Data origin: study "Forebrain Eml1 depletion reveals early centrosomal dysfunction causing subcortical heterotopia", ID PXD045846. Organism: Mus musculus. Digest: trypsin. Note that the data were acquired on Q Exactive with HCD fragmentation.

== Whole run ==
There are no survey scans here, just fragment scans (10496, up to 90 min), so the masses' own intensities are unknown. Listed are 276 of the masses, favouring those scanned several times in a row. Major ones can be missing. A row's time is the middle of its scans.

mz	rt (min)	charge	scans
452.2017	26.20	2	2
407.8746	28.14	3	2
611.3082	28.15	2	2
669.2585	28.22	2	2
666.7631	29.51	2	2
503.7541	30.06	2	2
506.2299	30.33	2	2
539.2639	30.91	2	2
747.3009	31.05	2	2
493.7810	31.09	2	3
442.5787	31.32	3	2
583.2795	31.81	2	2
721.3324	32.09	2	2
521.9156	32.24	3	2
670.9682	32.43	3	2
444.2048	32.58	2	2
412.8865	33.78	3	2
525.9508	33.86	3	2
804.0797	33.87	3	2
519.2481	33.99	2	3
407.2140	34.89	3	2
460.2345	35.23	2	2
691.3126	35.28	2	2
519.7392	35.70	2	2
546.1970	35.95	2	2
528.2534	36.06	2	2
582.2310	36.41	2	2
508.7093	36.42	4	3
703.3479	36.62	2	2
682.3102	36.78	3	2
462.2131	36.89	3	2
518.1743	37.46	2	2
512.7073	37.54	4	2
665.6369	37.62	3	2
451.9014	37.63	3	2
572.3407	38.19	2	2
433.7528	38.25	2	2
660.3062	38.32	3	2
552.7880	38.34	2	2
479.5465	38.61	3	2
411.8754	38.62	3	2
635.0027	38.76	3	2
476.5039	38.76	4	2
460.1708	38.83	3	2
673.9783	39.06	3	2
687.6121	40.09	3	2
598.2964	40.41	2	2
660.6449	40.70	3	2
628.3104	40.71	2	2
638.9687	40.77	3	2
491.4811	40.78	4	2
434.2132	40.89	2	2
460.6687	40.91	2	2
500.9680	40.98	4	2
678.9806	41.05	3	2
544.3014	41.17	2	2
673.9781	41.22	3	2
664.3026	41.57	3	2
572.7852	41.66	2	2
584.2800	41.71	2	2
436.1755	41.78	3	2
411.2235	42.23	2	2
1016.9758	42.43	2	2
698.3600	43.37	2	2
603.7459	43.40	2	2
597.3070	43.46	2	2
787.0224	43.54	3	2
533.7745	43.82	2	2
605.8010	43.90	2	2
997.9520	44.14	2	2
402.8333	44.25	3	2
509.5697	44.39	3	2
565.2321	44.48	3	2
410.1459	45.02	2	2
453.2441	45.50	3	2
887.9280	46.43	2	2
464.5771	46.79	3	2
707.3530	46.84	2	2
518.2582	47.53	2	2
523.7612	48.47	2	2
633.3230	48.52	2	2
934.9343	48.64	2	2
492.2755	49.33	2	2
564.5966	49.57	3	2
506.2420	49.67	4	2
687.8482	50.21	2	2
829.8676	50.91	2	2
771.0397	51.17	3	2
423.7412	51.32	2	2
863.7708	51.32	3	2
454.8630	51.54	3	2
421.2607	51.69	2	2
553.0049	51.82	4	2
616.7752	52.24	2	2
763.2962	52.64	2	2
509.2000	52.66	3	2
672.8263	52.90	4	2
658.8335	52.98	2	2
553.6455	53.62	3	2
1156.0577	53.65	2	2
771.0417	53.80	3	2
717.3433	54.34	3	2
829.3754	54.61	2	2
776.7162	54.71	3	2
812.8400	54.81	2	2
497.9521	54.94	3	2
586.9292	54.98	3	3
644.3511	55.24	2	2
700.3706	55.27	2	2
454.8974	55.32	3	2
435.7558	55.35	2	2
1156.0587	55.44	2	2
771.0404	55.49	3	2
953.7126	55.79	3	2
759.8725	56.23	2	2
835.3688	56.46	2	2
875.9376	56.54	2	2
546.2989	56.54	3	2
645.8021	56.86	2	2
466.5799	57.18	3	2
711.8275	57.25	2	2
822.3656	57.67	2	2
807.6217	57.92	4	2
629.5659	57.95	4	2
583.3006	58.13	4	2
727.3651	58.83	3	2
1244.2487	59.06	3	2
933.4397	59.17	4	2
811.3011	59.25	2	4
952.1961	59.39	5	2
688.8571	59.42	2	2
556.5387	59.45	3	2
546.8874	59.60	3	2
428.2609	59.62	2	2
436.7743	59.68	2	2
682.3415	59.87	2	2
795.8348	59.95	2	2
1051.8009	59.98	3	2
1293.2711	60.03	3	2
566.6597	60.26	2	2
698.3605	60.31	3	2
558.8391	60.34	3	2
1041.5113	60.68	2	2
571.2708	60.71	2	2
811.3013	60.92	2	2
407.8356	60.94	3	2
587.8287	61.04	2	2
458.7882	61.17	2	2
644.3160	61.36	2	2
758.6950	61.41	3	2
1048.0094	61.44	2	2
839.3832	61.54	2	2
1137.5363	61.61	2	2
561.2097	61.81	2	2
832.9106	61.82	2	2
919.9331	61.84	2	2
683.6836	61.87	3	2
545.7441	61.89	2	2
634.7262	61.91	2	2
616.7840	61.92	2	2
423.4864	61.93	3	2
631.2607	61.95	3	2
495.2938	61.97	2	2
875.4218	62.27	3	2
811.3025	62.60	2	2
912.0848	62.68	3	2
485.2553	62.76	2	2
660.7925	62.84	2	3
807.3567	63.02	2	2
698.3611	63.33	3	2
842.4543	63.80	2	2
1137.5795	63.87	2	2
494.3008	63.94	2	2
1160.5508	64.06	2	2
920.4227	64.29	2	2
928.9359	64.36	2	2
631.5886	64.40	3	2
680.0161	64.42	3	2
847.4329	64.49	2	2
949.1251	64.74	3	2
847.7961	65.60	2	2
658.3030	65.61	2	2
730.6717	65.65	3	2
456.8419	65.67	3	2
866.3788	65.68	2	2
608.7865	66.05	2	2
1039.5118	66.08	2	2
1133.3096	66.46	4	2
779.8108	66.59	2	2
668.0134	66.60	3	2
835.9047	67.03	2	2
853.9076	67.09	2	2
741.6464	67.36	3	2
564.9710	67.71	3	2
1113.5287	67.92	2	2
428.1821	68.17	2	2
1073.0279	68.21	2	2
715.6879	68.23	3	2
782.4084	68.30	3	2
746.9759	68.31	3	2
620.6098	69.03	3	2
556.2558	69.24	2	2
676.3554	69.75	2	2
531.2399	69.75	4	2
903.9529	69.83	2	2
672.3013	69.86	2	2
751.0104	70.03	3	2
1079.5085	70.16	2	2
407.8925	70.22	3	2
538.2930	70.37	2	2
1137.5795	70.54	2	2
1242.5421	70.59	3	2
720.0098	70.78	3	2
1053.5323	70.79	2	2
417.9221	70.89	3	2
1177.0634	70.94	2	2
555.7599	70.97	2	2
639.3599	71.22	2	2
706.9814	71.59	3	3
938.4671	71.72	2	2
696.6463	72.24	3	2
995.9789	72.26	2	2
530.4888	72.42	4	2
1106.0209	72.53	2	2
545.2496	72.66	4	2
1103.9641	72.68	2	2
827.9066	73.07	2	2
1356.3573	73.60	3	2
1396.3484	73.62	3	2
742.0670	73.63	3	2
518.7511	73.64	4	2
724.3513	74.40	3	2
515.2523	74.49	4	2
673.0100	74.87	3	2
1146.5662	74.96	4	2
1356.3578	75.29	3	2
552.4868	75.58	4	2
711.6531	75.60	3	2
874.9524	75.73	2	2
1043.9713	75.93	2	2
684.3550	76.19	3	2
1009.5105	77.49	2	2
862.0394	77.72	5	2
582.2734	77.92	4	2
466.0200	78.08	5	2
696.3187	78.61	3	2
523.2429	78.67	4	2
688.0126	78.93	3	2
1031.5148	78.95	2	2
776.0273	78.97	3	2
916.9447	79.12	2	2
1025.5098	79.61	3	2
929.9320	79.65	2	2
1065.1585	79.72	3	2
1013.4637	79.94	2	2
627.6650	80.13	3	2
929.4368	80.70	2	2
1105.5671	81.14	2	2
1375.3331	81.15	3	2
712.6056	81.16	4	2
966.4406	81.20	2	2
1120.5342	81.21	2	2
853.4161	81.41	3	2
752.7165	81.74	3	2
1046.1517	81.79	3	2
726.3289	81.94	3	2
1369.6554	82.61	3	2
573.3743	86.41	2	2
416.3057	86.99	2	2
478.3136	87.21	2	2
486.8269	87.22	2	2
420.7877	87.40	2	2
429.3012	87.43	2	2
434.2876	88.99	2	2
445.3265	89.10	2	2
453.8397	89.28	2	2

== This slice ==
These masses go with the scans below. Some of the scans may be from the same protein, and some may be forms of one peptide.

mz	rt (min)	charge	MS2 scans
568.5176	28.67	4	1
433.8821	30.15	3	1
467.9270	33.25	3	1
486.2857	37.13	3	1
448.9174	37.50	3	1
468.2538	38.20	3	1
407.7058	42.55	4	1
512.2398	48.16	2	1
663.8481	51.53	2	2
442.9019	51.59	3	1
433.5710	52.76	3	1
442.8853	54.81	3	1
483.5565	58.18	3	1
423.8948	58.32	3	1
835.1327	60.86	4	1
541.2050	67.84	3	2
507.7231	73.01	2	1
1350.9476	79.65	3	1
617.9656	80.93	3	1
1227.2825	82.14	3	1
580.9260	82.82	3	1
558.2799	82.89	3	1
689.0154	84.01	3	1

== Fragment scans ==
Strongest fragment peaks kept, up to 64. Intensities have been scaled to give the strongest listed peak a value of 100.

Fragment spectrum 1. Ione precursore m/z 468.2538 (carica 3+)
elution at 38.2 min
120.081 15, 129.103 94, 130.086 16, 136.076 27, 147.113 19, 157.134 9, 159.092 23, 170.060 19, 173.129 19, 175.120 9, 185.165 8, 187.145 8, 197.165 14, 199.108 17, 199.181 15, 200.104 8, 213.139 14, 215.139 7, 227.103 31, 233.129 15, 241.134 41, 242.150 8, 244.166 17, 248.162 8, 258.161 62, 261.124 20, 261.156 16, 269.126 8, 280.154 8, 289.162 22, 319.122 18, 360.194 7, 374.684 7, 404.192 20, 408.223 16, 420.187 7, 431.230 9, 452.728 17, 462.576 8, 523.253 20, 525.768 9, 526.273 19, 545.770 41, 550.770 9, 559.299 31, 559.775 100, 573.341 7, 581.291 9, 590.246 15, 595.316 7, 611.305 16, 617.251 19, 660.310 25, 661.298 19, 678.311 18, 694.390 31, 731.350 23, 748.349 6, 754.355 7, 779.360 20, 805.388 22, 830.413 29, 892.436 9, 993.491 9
Candidates, best first:
* KIAPYVAHN[Deamidated]FNK [0.98]
Protein: Pyruvate carboxylase, mitochondrial (Pc, Q05920)
Ions assigned: y1 (147.113), y2 (261.156), y3 (408.223), y4 (523.253), y5 (660.310), y6 (731.350), y7 (830.413), y8 (993.491), y9^2 (545.770), y10^2 (581.291), b5 (573.341), y1-H2O (129.103), y1-NH3 (130.086), precursor-NH3^3 (462.576), int PYV (360.194), int APYV (431.230), Imm-F (120.081), Imm-Y (136.076)

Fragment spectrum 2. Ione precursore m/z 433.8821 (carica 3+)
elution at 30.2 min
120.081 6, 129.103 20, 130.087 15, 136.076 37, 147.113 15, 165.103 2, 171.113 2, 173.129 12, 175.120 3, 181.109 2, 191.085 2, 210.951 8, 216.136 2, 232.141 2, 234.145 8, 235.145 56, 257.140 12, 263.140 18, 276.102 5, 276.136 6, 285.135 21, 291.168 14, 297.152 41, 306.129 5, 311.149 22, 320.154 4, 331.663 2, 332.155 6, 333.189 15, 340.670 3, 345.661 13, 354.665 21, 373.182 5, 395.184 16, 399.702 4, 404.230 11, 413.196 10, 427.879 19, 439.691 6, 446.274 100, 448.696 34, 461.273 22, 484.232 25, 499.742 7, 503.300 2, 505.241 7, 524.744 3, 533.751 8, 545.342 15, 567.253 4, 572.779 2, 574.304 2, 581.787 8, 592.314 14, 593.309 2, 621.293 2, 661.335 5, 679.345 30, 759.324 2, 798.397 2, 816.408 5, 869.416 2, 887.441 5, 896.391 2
Candidates, best first:
* HFQAHSMGLGSK [0.99]
Protein: Pyruvate carboxylase, mitochondrial (Pc, Q05920)
Ions assigned: y1 (147.113), y2 (234.145), y3 (291.168), y5 (461.273), y6 (592.314), y7 (679.345), y8 (816.408), y9 (887.441), y11^2 (581.787), b2 (285.135), b3 (413.196), b4 (484.232), b5 (621.293), b5^2 (311.149), b6^2 (354.665), b8 (896.391), b8^2 (448.696), b9^2 (505.241), b10^2 (533.751), y1-H2O (129.103), y1-NH3 (130.087), y2-H2O (216.136), y6-H2O (574.304), y7-H2O (661.335), y7-NH3^2 (331.663), y8-H2O (798.397), y8-H2O^2 (399.702), y10-NH3^2 (499.742), y11-H2O^2 (572.779), b3-H2O (395.184), b6-H2O^2 (345.661), b8-H2O^2 (439.691), b10-H2O^2 (524.744), a2 (257.140), precursor-H2O^3 (427.879), int GL (171.113), int SMG (276.102), int FQ (276.136), Imm-F (120.081)

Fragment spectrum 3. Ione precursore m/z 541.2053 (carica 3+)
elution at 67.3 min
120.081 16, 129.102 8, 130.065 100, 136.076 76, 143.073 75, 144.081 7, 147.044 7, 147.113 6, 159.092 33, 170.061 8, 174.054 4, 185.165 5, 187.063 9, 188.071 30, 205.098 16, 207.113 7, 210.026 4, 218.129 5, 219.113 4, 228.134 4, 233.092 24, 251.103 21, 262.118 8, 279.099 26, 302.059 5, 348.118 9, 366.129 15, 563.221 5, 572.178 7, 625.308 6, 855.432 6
Candidates, best first: no confident match

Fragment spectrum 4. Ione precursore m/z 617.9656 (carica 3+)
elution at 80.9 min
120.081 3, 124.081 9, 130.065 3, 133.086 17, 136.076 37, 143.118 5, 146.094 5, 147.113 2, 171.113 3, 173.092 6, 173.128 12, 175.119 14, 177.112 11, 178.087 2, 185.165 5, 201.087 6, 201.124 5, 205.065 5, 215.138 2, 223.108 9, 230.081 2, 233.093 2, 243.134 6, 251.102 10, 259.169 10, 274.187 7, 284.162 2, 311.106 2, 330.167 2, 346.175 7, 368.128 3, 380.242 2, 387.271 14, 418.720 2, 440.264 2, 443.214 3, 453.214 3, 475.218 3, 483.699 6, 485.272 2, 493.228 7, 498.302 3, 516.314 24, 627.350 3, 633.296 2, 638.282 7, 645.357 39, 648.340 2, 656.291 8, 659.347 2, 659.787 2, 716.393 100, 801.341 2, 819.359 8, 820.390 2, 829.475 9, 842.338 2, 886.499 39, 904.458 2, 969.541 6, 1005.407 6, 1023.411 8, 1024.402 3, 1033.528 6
Candidates, best first:
* YSLEYYM[Oxidation]GLAEELVR [0.99]
Protein: Pyruvate carboxylase, mitochondrial (Pc, Q05920)
Ions assigned: y1 (175.119), y2 (274.187), y3 (387.271), y4 (516.314), y5 (645.357), y6 (716.393), y7 (829.475), y8 (886.499), y9 (1033.528), b2 (251.102), b4 (493.228), b5 (656.291), b6 (819.359), b8 (1023.411), y4-H2O (498.302), y5-H2O (627.350), y9-CH4SO (969.541), b2-H2O (233.093), b3-H2O (346.175), b4-H2O (475.218), b5-H2O (638.282), b6-H2O (801.341), b8-H2O (1005.407), a2 (223.108), int GL-CO (143.118), int GL (171.113), int AE-CO (173.092), int SL-CO (173.128), int AE (201.087), int SL (201.124), int M[Oxidation]G (205.065), int LE-CO (215.138), int LE (243.134), int YM[Oxidation] (311.106), int SLE (330.167), int YM[Oxidation]G (368.128), int LAEE (443.214), Imm-Y (136.076)

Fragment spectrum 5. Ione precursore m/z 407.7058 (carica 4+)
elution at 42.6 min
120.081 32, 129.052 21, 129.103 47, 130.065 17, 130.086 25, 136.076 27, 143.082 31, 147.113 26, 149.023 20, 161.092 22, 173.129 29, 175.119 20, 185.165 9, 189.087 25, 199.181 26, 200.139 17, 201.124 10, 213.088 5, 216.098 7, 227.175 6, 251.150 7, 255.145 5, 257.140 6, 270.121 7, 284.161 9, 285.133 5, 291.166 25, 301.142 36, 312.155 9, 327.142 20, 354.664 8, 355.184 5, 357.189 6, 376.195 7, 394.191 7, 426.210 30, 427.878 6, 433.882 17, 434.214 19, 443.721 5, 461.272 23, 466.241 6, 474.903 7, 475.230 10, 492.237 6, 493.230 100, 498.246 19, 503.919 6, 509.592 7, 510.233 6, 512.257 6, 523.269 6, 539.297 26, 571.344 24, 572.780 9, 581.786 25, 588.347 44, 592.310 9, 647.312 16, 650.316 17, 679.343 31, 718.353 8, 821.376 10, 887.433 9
Compared with scan 2, this peptide measures about 328.17 Da heavier. Recurring here: that scan's y1, y3, y5, y6, y7, y9 and y11^2. Moved by the same mass, divided by the ion's charge: that scan's b5^2 to 475.230 (b8^2 here).
Candidates, best first:
* TNLHFQAHSMGLGSK [0.99]
Protein: Pyruvate carboxylase, mitochondrial (Pc, Q05920)
Ions assigned: y1 (147.113), y3 (291.166), y5 (461.272), y6 (592.310), y7 (679.343), y9 (887.433), y11^2 (581.786), y12^2 (650.316), y12^3 (433.882), y14^3 (509.592), b2 (216.098), b4 (466.241), b8^2 (475.230), y1-H2O (129.103), y1-NH3 (130.086), y11-H2O^2 (572.780), b3-NH3 (312.155), b9-NH3^2 (510.233), Imm-F (120.081), y12^3 isotope (434.214)

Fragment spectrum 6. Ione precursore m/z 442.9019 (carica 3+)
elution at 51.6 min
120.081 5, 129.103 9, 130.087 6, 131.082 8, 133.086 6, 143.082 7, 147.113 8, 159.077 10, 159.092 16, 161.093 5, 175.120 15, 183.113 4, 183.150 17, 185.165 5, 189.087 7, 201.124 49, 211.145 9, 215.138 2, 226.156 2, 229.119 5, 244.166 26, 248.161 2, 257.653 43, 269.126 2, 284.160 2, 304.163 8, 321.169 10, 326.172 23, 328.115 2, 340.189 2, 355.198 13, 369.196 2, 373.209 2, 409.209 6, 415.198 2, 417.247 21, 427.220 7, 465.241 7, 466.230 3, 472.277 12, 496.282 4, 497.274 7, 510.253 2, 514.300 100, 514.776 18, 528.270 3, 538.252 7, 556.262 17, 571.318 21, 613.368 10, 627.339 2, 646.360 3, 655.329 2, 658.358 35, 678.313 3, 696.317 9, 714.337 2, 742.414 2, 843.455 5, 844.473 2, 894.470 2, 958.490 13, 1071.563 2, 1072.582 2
Candidates, best first:
* GTPLDTEVPLER [0.99]
Protein: Pyruvate carboxylase, mitochondrial (Pc, Q05920)
Ions assigned: y1 (175.120), y2 (304.163), y3 (417.247), y4 (514.300), y4^2 (257.653), y5 (613.368), y6 (742.414), y7 (843.455), y8 (958.490), y9 (1071.563), b2 (159.077), b7 (714.337), y4-NH3 (497.274), b5-H2O (466.230), b7-H2O (696.317), a2 (131.082), int PLD (326.172), int PLE (340.189), int TPLD (427.220), int PLDTE (556.262), int PLDTEV (655.329)

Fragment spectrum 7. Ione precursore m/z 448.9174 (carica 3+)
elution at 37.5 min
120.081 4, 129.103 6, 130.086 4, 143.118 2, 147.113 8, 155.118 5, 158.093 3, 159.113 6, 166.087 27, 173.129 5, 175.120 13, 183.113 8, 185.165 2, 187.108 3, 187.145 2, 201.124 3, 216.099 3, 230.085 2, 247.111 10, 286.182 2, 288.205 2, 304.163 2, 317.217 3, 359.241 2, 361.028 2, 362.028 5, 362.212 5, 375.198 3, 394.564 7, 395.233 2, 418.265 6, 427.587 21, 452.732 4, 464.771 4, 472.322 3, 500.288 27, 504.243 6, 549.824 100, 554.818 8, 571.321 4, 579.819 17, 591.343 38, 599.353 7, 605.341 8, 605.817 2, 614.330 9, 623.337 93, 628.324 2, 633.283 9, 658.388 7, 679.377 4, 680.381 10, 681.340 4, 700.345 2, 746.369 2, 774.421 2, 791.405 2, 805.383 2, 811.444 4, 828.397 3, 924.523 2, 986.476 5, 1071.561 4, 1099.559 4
Candidates, best first:
* VM[Oxidation]VANRGEIAIR [0.99]
Protein: Pyruvate carboxylase, mitochondrial (Pc, Q05920)
Ions assigned: y1 (175.120), y2 (288.205), y3 (359.241), y4 (472.322), y6 (658.388), y8^2 (464.771), y9^2 (500.288), y10^2 (549.824), y11^2 (623.337), b2 (247.111), y1-NH3 (158.093), y11-CH4SO^2 (591.343), y11-H2O^2 (614.330), b2-CH4SO (183.113), b7-CH4SO (680.381), precursor-CH4SO^3 (427.587)

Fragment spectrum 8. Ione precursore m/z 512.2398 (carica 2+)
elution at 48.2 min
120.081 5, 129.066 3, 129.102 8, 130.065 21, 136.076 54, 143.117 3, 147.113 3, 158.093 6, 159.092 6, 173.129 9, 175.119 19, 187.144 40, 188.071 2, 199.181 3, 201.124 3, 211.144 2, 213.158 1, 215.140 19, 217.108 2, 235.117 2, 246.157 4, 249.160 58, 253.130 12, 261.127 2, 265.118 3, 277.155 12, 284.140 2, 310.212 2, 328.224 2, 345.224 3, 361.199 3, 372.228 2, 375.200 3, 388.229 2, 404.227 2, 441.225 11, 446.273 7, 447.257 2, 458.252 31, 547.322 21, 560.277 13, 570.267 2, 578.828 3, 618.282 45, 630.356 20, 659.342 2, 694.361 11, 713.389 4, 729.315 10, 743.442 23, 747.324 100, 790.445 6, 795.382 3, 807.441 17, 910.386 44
Candidates, best first:
* LYEC[Carbamidomethyl]PWR [0.99]
Protein: Pyruvate carboxylase, mitochondrial (Pc, Q05920)
Ions assigned: y1 (175.119), y2 (361.199), y3 (458.252), y4 (618.282), y5 (747.324), y6 (910.386), b2 (277.155), y1-NH3 (158.093), y3-NH3 (441.225), y5-H2O (729.315), a2 (249.160), int PW (284.140), Imm-Y (136.076), Imm-W (159.092)

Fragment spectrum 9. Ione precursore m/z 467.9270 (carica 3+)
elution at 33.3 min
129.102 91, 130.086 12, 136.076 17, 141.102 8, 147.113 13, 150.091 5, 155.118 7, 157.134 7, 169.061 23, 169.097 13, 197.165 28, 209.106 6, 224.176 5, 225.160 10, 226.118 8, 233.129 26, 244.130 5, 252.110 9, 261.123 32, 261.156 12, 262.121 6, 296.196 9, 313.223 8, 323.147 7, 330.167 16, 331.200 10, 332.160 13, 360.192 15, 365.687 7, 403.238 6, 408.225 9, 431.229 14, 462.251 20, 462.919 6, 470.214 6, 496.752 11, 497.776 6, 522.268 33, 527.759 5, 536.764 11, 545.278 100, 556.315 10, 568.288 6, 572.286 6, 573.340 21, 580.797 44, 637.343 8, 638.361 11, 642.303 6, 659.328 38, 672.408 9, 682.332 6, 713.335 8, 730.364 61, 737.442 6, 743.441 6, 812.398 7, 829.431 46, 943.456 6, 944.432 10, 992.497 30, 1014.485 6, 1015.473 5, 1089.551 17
Against scan 1, the neutral mass is about 0.98 Da lighter. Recurring here: that scan's b5, y1, y2 and y3. Moved by the same mass: scan 1's y4 to 522.268, y5 to 659.328, y6 to 730.364, y7 to 829.431, y8 to 992.497.
Candidates, best first:
* KIAPYVAHNFNK [0.99]
Protein: Pyruvate carboxylase, mitochondrial (Pc, Q05920)
Ions assigned: y1 (147.113), y2 (261.156), y3 (408.225), y4 (522.268), y5 (659.328), y5^2 (330.167), y6 (730.364), y6^2 (365.687), y7 (829.431), y8 (992.497), y8^2 (496.752), y9 (1089.551), y9^2 (545.278), y10^2 (580.797), y11^2 (637.343), b3 (313.223), b5 (573.340), b6 (672.408), b7 (743.441), b9^2 (497.776), y1-H2O (129.102), y1-NH3 (130.086), y2-NH3 (244.130), y5-NH3 (642.303), y6-NH3 (713.335), y7-NH3 (812.398), y9-NH3^2 (536.764), y10-NH3^2 (572.286), b2-H2O (224.176), b2-NH3 (225.160), b3-NH3 (296.196), b5-NH3 (556.315), precursor-NH3^3 (462.251), int AP-CO (141.102), int AP (169.097), int AH (209.106), int PY-CO (233.129), int HN (252.110), int PY (261.123), int NF (262.121), int AHN (323.147), int APY (332.160), int PYV (360.192), int APYV (431.229), int AHNF (470.214), int PYVAH (568.288), int PYVAHN (682.332), Imm-Y (136.076)

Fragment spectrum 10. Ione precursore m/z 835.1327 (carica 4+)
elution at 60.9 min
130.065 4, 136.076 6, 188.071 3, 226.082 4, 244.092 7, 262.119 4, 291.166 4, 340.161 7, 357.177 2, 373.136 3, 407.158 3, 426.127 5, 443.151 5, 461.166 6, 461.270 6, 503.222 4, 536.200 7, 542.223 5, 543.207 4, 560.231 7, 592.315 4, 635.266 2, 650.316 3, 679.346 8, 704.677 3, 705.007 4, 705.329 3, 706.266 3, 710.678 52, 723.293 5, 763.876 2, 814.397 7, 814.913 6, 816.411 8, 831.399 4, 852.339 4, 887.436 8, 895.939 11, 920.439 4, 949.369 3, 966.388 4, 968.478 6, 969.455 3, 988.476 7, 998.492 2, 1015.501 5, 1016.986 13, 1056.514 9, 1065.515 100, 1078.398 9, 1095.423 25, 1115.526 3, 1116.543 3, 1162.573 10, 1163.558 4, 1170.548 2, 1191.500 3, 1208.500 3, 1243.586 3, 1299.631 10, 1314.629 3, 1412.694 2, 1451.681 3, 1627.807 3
Against scan 5, the neutral mass is about 1709.71 Da heavier. Recurring here: scan 5's y3, y5, y6, y7, y9 and y12^2.
Candidates, best first:
* SGNSDVYENEIPGGQYTNLHFQAHSMGLGSK [0.99]
Protein: Pyruvate carboxylase, mitochondrial (Pc, Q05920)
Ions assigned: y3 (291.166), y5 (461.270), y6 (592.315), y7 (679.346), y8 (816.411), y9 (887.436), y10 (1015.501), y11 (1162.573), y12 (1299.631), y12^2 (650.316), y13 (1412.694), y14^2 (763.876), y15 (1627.807), y15^2 (814.397), y16^2 (895.939), y18^2 (988.476), y19^2 (1016.986), y20^2 (1065.515), y20^3 (710.678), y23^2 (1243.586), b5 (461.166), b6 (560.231), b7 (723.293), b8 (852.339), b9 (966.388), b10 (1095.423), b11 (1208.500), y10-NH3 (998.492), y20-H2O^2 (1056.514), b5-H2O (443.151), b6-H2O (542.223), b6-NH3 (543.207), b7-NH3 (706.266), b9-NH3 (949.369), b10-NH3 (1078.398), b11-NH3 (1191.500), int EN-H2O (226.082), int EN (244.092), int PGGQ (340.161), int NEI (357.177), int ENE (373.136), int YEN (407.158), int PGGQY (503.222), int YENE (536.200), Imm-Y (136.076)

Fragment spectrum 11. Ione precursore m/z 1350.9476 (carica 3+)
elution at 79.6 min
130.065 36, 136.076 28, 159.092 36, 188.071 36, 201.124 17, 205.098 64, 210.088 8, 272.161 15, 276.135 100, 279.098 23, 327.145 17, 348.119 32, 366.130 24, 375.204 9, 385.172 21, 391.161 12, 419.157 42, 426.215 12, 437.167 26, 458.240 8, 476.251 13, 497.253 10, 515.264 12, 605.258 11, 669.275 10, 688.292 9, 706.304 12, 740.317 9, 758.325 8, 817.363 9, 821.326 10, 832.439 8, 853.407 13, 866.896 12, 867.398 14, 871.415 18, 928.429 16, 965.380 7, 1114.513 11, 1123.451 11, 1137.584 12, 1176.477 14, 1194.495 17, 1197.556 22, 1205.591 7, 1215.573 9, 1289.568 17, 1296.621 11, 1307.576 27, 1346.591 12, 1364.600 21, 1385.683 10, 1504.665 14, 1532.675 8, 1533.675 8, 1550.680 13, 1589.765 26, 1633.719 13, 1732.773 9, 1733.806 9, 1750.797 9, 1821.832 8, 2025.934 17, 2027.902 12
Candidates, best first: unassigned

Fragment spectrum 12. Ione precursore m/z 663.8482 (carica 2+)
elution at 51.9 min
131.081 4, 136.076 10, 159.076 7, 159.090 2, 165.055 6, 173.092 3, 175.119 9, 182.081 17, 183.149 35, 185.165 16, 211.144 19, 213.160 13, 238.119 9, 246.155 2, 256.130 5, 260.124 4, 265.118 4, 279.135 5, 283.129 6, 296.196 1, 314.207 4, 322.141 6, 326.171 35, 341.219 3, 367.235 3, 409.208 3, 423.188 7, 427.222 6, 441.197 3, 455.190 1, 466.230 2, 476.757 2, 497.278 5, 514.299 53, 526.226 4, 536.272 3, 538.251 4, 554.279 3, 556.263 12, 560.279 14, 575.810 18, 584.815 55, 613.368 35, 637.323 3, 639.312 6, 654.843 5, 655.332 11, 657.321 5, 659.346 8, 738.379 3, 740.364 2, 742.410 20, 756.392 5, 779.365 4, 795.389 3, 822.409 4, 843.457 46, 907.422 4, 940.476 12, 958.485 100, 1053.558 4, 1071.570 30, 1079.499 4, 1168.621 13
The same neutral mass as scan 6, in a different charge state and at about the same time. Shared peaks include that scan's b2, y1, y4, y5, y6, y7, y8 and y9.
Candidates, best first:
* GTPLDTEVPLER [0.99]
Protein: Pyruvate carboxylase, mitochondrial (Pc, Q05920)
Ions assigned: y1 (175.119), y4 (514.299), y5 (613.368), y6 (742.410), y7 (843.457), y8 (958.485), y9 (1071.570), y10 (1168.621), y10^2 (584.815), b2 (159.076), b3 (256.130), y4-NH3 (497.278), y8-H2O (940.476), y9-H2O (1053.558), y10-H2O^2 (575.810), b3-H2O (238.119), b5-H2O (466.230), b8-H2O (795.389), a2 (131.081), precursor-H2O^2 (654.843), precursor-NH3^2 (655.332), int PL-CO (183.149), int PL (211.144), int PLD (326.171), int TPLD (427.222), int PLDTE (556.263)

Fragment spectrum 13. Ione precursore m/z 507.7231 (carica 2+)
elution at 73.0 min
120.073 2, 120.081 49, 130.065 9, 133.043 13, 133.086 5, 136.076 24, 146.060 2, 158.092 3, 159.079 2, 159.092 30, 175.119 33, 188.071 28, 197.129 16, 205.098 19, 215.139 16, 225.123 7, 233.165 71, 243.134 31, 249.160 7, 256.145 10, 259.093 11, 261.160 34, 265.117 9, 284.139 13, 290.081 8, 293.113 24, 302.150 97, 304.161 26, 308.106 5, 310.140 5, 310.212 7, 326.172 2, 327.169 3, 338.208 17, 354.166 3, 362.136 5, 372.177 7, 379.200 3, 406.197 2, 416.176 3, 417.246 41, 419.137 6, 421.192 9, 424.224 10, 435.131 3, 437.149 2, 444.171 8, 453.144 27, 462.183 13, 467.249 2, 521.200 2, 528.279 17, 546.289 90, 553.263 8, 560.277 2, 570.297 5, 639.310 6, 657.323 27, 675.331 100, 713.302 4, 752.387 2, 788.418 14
Candidates, best first:
* FLYEC[Carbamidomethyl]PW [0.95]
Protein: Pyruvate carboxylase, mitochondrial (Pc, Q05920)
Ions assigned: y1 (205.098), y2 (302.150), y3 (462.183), b2 (261.160), b3 (424.224), b4 (553.263), b5 (713.302), y2-H2O (284.139), y3-H2O (444.171), a2 (233.165), int LYE (406.197), int YEC[Carbamidomethyl]-H2O (435.131), int YEC[Carbamidomethyl] (453.144), Imm-F (120.081), Imm-C(cam) (133.043), Imm-Y (136.076), Imm-W (159.092)

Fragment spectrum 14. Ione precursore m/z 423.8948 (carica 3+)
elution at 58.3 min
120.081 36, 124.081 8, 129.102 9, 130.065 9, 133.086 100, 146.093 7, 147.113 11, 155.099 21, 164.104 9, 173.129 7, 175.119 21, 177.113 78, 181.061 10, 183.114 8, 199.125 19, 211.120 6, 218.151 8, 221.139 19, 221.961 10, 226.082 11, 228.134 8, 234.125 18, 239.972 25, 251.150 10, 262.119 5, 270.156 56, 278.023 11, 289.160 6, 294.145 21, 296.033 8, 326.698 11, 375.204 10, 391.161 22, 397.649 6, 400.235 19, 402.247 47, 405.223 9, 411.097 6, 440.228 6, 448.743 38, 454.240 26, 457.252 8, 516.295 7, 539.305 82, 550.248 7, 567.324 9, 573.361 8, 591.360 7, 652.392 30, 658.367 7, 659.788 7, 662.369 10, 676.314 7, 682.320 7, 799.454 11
Candidates, best first:
* ENLNFLHLNR [0.99]
Protein: ATPase family AAA domain-containing protein 2 (Atad2, G3X963)
Ions assigned: y1 (175.119), y2 (289.160), y3 (402.247), y4 (539.305), y4^2 (270.156), y5 (652.392), y5^2 (326.698), y6 (799.454), y6^2 (400.235), y7^2 (457.252), y7-NH3^2 (448.743), b2-H2O (226.082), int LNF (375.204), Imm-F (120.081)

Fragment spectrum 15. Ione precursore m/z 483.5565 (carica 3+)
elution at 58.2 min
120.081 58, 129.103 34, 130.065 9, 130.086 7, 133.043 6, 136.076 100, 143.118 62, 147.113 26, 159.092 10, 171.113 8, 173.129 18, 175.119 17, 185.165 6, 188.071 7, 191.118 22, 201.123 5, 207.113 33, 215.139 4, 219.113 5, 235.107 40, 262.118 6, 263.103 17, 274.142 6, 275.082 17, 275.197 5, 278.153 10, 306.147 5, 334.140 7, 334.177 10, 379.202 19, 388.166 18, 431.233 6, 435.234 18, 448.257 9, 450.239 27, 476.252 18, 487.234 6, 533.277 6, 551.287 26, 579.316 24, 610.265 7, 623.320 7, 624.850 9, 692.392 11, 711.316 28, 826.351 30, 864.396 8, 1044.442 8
Candidates, best first:
* GLYAAFDC[Carbamidomethyl]TATMK [0.99]
Protein: Pyruvate carboxylase, mitochondrial (Pc, Q05920)
Ions assigned: y1 (147.113), y2 (278.153), y3 (379.202), y4 (450.239), y5 (551.287), y6 (711.316), y7 (826.351), y9 (1044.442), b2 (171.113), b3 (334.177), b5 (476.252), b6 (623.320), y1-H2O (129.103), y1-NH3 (130.086), y5-H2O (533.277), a2 (143.118), a5 (448.257), int AF-CO (191.118), int YA-CO (207.113), int AF (219.113), int YA (235.107), int FD (263.103), int TAT (274.142), int YAA (306.147), int AFD (334.140), Imm-F (120.081), Imm-C(cam) (133.043), Imm-Y (136.076)

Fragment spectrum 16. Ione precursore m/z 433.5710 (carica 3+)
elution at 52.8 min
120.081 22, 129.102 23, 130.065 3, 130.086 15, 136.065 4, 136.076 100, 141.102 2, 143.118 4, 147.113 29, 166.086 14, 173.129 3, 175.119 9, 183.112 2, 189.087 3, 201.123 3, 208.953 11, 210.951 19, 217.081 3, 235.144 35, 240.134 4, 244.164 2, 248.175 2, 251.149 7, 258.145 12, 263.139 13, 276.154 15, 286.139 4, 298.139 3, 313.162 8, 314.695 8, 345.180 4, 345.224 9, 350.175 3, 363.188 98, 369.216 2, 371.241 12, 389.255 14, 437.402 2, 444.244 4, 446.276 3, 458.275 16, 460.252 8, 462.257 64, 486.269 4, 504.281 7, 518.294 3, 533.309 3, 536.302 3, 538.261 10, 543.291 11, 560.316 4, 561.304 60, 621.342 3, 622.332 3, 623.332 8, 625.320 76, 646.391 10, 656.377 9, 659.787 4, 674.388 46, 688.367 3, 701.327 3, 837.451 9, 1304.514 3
Candidates, best first:
* KFLDGIYVSEK [0.99]
Protein: Large ribosomal subunit protein uL6 (Rpl9, P51410)
Ions assigned: y1 (147.113), y2 (276.154), y3 (363.188), y4 (462.257), y5 (625.320), y5^2 (313.162), b3 (389.255), b4 (504.281), b5 (561.304), b6 (674.388), b7 (837.451), y1-H2O (129.102), y1-NH3 (130.086), y2-H2O (258.145), y3-H2O (345.180), y4-H2O (444.244), b3-H2O (371.241), b4-H2O (486.269), b5-H2O (543.291), b6-H2O (656.377), b8-NH3^2 (460.252), a2 (248.175), a5 (533.309), a6 (646.391), int SE-CO (189.087), int SE (217.081), int YV-CO (235.144), int YV (263.139), int LDG (286.139), Imm-F (120.081), Imm-Y (136.076)

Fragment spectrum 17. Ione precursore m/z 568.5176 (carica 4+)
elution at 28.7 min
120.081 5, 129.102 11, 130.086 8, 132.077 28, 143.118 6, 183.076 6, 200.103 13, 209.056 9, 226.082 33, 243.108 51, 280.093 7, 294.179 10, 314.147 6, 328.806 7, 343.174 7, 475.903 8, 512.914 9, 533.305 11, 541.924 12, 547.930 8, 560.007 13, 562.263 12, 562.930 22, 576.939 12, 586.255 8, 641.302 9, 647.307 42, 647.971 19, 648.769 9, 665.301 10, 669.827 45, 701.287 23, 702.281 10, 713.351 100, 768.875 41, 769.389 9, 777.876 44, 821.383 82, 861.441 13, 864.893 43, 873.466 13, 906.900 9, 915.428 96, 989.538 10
Candidates, best first:
* NQAQTSSESSFDKNVDRTEK [0.99]
Protein: ATPase family AAA domain-containing protein 2 (Atad2, G3X963)
Ions assigned: y4 (533.305), y7 (861.441), y8 (989.538), y11^2 (669.827), y12^2 (713.351), y12^3 (475.903), y13^2 (777.876), y14^2 (821.383), y14^3 (547.930), y15^2 (864.893), y15^3 (576.939), y16^2 (915.428), b2 (243.108), b3 (314.147), y1-H2O (129.102), y1-NH3 (130.086), y13-H2O^2 (768.875), y16-NH3^2 (906.900), b2-NH3 (226.082), int QA (200.103), Imm-F (120.081)

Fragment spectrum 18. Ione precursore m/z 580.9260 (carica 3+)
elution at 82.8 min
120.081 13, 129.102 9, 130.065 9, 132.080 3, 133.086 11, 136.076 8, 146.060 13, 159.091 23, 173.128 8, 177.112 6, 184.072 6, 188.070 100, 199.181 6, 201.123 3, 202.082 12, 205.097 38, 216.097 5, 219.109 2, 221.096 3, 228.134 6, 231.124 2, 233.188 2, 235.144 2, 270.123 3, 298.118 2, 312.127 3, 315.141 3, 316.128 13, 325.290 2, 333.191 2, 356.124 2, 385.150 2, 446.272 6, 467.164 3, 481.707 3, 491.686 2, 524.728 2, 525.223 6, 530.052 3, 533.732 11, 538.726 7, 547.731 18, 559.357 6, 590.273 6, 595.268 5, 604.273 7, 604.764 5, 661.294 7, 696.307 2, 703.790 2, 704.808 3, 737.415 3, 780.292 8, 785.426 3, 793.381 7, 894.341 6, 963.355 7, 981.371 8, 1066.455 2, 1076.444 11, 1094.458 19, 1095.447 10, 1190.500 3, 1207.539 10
Candidates, best first: none found

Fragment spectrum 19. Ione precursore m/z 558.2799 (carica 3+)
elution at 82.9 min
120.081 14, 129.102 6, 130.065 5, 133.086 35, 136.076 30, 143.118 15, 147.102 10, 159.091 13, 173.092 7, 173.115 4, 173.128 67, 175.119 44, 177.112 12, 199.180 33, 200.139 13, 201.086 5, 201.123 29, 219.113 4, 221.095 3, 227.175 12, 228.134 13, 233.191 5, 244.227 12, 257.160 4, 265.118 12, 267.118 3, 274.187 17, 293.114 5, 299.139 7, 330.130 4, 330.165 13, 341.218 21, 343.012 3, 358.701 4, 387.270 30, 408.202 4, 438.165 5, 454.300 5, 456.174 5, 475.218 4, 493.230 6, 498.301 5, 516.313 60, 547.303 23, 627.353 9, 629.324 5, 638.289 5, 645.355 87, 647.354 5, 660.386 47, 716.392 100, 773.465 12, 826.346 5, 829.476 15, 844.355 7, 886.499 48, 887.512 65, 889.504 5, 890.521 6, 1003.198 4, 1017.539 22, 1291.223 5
Relative to scan 4, the neutral mass is about 179.06 Da lighter. Recurring here: that scan's y1, y2, y3, y4, y5, y6, y7 and y8. Moved by the same mass: that scan's b8 to 844.355 (b7 here).
Candidates, best first:
* SLEYYMGLAEELVR [0.99]
Protein: Pyruvate carboxylase, mitochondrial (Pc, Q05920)
Ions assigned: y1 (175.119), y2 (274.187), y3 (387.270), y4 (516.313), y5 (645.355), y6 (716.392), y6^2 (358.701), y7 (829.476), y8 (886.499), y9 (1017.539), b2 (201.123), b3 (330.165), b4 (493.230), b7 (844.355), y2-NH3 (257.160), y4-H2O (498.301), b4-H2O (475.218), b7-H2O (826.346), a2 (173.128), int AE-CO (173.092), int AE (201.086), int EY-CO (265.118), int EY (293.114), int AEE (330.130), int EYY-H2O (438.165), int EYY (456.174), Imm-Y (136.076)

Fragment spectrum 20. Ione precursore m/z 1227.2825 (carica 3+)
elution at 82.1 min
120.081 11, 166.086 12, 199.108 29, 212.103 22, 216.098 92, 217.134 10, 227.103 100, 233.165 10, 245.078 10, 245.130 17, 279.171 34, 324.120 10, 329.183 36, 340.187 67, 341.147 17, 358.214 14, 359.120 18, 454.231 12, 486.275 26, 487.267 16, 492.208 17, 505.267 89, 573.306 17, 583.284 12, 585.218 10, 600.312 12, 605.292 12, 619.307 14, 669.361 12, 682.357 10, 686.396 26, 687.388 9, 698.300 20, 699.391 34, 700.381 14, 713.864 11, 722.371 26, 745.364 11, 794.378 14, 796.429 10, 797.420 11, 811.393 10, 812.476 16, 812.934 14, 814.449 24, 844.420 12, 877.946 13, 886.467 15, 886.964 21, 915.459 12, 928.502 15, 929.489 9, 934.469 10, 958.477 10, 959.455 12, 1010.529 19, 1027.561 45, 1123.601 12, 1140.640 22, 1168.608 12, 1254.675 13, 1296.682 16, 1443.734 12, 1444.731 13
Candidates, best first:
* TNIPFLQNVLNNQQFLAGTVDTQFIDENPELF [0.90]
Protein: Pyruvate carboxylase, mitochondrial (Pc, Q05920)
Ions assigned: y1 (166.086), y2 (279.171), y4 (505.267), y5 (619.307), b2 (216.098), b3 (329.183), b5 (573.306), b6 (686.396), b7 (814.449), b8 (928.502), b9 (1027.561), b10 (1140.640), b11 (1254.675), b6-NH3 (669.361), b7-H2O (796.429), b7-NH3 (797.420), b9-NH3 (1010.529), int PE-CO (199.108), int NP (212.103), int PF-CO (217.134), int PE (227.103), int DE (245.078), int PF (245.130), int PEL (340.187), int ENP (341.147), int IPF (358.214), int DEN (359.120), int NPEL (454.231), int PFLQ (486.275), int DTQF (492.208), int PFLQN (600.312), Imm-F (120.081)

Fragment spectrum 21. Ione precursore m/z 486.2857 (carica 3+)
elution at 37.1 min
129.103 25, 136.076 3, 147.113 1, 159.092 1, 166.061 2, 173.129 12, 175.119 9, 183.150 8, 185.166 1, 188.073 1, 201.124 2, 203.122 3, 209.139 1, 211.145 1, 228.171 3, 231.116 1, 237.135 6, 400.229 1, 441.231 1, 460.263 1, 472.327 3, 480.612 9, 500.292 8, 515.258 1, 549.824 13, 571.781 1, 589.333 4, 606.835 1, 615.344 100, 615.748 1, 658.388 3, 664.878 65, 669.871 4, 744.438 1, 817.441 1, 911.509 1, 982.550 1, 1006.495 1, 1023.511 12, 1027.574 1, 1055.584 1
Against scan 7, the neutral mass is about 112.10 Da heavier. Shared peaks include that scan's y1, y4, y6, y9^2 and y10^2.
Candidates, best first:
* KVMVANRGEIAIR [0.99]
Protein: Pyruvate carboxylase, mitochondrial (Pc, Q05920)
Ions assigned: y1 (175.119), y4 (472.327), y6 (658.388), y9^2 (500.292), y10^2 (549.824), y11^2 (615.344), y12^2 (664.878), b2 (228.171), y8-NH3 (911.509), y9-NH3 (982.550), y11-NH3^2 (606.835), b2-NH3 (211.145), precursor-NH3^3 (480.612), int VM-CO (203.122), int VM (231.116)

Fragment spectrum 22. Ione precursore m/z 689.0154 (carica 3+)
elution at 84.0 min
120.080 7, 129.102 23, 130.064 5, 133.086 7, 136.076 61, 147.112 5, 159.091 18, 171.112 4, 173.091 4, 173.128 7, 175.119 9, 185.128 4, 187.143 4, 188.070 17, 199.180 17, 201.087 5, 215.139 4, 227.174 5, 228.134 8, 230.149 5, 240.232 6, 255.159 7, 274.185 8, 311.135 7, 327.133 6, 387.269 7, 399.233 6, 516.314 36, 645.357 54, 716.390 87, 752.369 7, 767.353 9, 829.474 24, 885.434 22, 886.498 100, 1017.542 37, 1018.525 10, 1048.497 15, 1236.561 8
Compared with scan 19, this peptide measures about 392.21 Da heavier. Recurring here: scan 19's y2, y3, y4, y5, y6, y7, y8 and y9. Moved by the same mass: scan 19's b4 to 885.434 (b7 here), b7 to 1236.561 (b10 here).
Candidates, best first:
* TKYSLEYYMGLAEELVR [0.99]
Protein: Pyruvate carboxylase, mitochondrial (Pc, Q05920)
Ions assigned: y1 (175.119), y2 (274.185), y3 (387.269), y4 (516.314), y5 (645.357), y6 (716.390), y7 (829.474), y8 (886.498), y9 (1017.542), b2 (230.149), b7 (885.434), b8 (1048.497), b10 (1236.561), int GL (171.112), int AE-CO (173.091), int LA (185.128), int AE (201.087), int YY (327.133), Imm-Y (136.076)

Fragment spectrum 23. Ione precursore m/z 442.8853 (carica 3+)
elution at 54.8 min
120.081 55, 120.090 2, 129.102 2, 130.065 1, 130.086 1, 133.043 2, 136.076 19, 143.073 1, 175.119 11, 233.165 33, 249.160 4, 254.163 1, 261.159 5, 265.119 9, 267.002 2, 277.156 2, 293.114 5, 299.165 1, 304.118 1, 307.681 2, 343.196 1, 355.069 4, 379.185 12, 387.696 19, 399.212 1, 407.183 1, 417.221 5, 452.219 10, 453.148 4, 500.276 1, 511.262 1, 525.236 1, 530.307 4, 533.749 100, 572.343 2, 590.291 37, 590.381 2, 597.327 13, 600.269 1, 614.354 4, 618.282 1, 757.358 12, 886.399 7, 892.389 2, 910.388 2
Candidates, best first:
* FLYEC[Carbamidomethyl]PWRR [0.99]
Protein: Pyruvate carboxylase, mitochondrial (Pc, Q05920)
Ions assigned: y1 (175.119), y4 (614.354), y4^2 (307.681), y5^2 (387.696), y6^2 (452.219), y7^2 (533.749), y8^2 (590.291), b2 (261.159), y3-NH3 (500.276), y4-NH3 (597.327), y4-NH3^2 (299.165), y5-NH3 (757.358), y5-NH3^2 (379.185), y6-NH3 (886.399), y7-NH3^2 (525.236), a2 (233.165), int LY-CO (249.160), int YE-CO (265.119), int LY (277.156), int YE (293.114), int YEC[Carbamidomethyl] (453.148), int C[Carbamidomethyl]PWR (600.269), Imm-F (120.081), Imm-C(cam) (133.043), Imm-Y (136.076)

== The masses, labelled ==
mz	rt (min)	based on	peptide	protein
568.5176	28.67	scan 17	NQAQTSSESSFDKNVDRTEK	Atad2
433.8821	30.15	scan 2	HFQAHSMGLGSK	Pc
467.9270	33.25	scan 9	KIAPYVAHNFNK	Pc
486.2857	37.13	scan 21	KVMVANRGEIAIR	Pc
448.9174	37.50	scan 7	VM[Oxidation]VANRGEIAIR	Pc
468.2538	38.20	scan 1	KIAPYVAHN[Deamidated]FNK	Pc
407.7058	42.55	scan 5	TNLHFQAHSMGLGSK	Pc
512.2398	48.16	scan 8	LYEC[Carbamidomethyl]PWR	Pc
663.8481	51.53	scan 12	GTPLDTEVPLER	Pc
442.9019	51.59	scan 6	GTPLDTEVPLER	Pc
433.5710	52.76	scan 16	KFLDGIYVSEK	Rpl9
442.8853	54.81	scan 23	FLYEC[Carbamidomethyl]PWRR	Pc
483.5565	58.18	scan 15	GLYAAFDC[Carbamidomethyl]TATMK	Pc
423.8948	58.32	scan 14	ENLNFLHLNR	Atad2
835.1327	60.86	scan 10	SGNSDVYENEIPGGQYTNLHFQAHSMGLGSK	Pc
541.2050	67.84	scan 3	unknown	-
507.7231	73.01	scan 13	FLYEC[Carbamidomethyl]PW	Pc
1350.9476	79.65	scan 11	unknown	-
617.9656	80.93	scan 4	YSLEYYM[Oxidation]GLAEELVR	Pc
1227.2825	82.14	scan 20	TNIPFLQNVLNNQQFLAGTVDTQFIDENPELF	Pc
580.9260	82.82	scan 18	unknown	-
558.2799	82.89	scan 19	SLEYYMGLAEELVR	Pc
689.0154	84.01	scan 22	TKYSLEYYMGLAEELVR	Pc

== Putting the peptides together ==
- Scans 1, 2, 4, 5, 6, 7, 8, 9, 10, 12, 13, 15, 19, 20, 21, 22 and 23: 15 peptides of Pyruvate carboxylase, mitochondrial (Pc, Q05920). These scans cover residues 39-51, 457-488, 589-600, 618-626, 716-732, 819-830 and 843-886 of its 1178 residues.
- Scans 14 and 17: 2 peptides of ATPase family AAA domain-containing protein 2 (Atad2, G3X963). These scans cover residues 78-97 and 746-755 of its 1364 residues.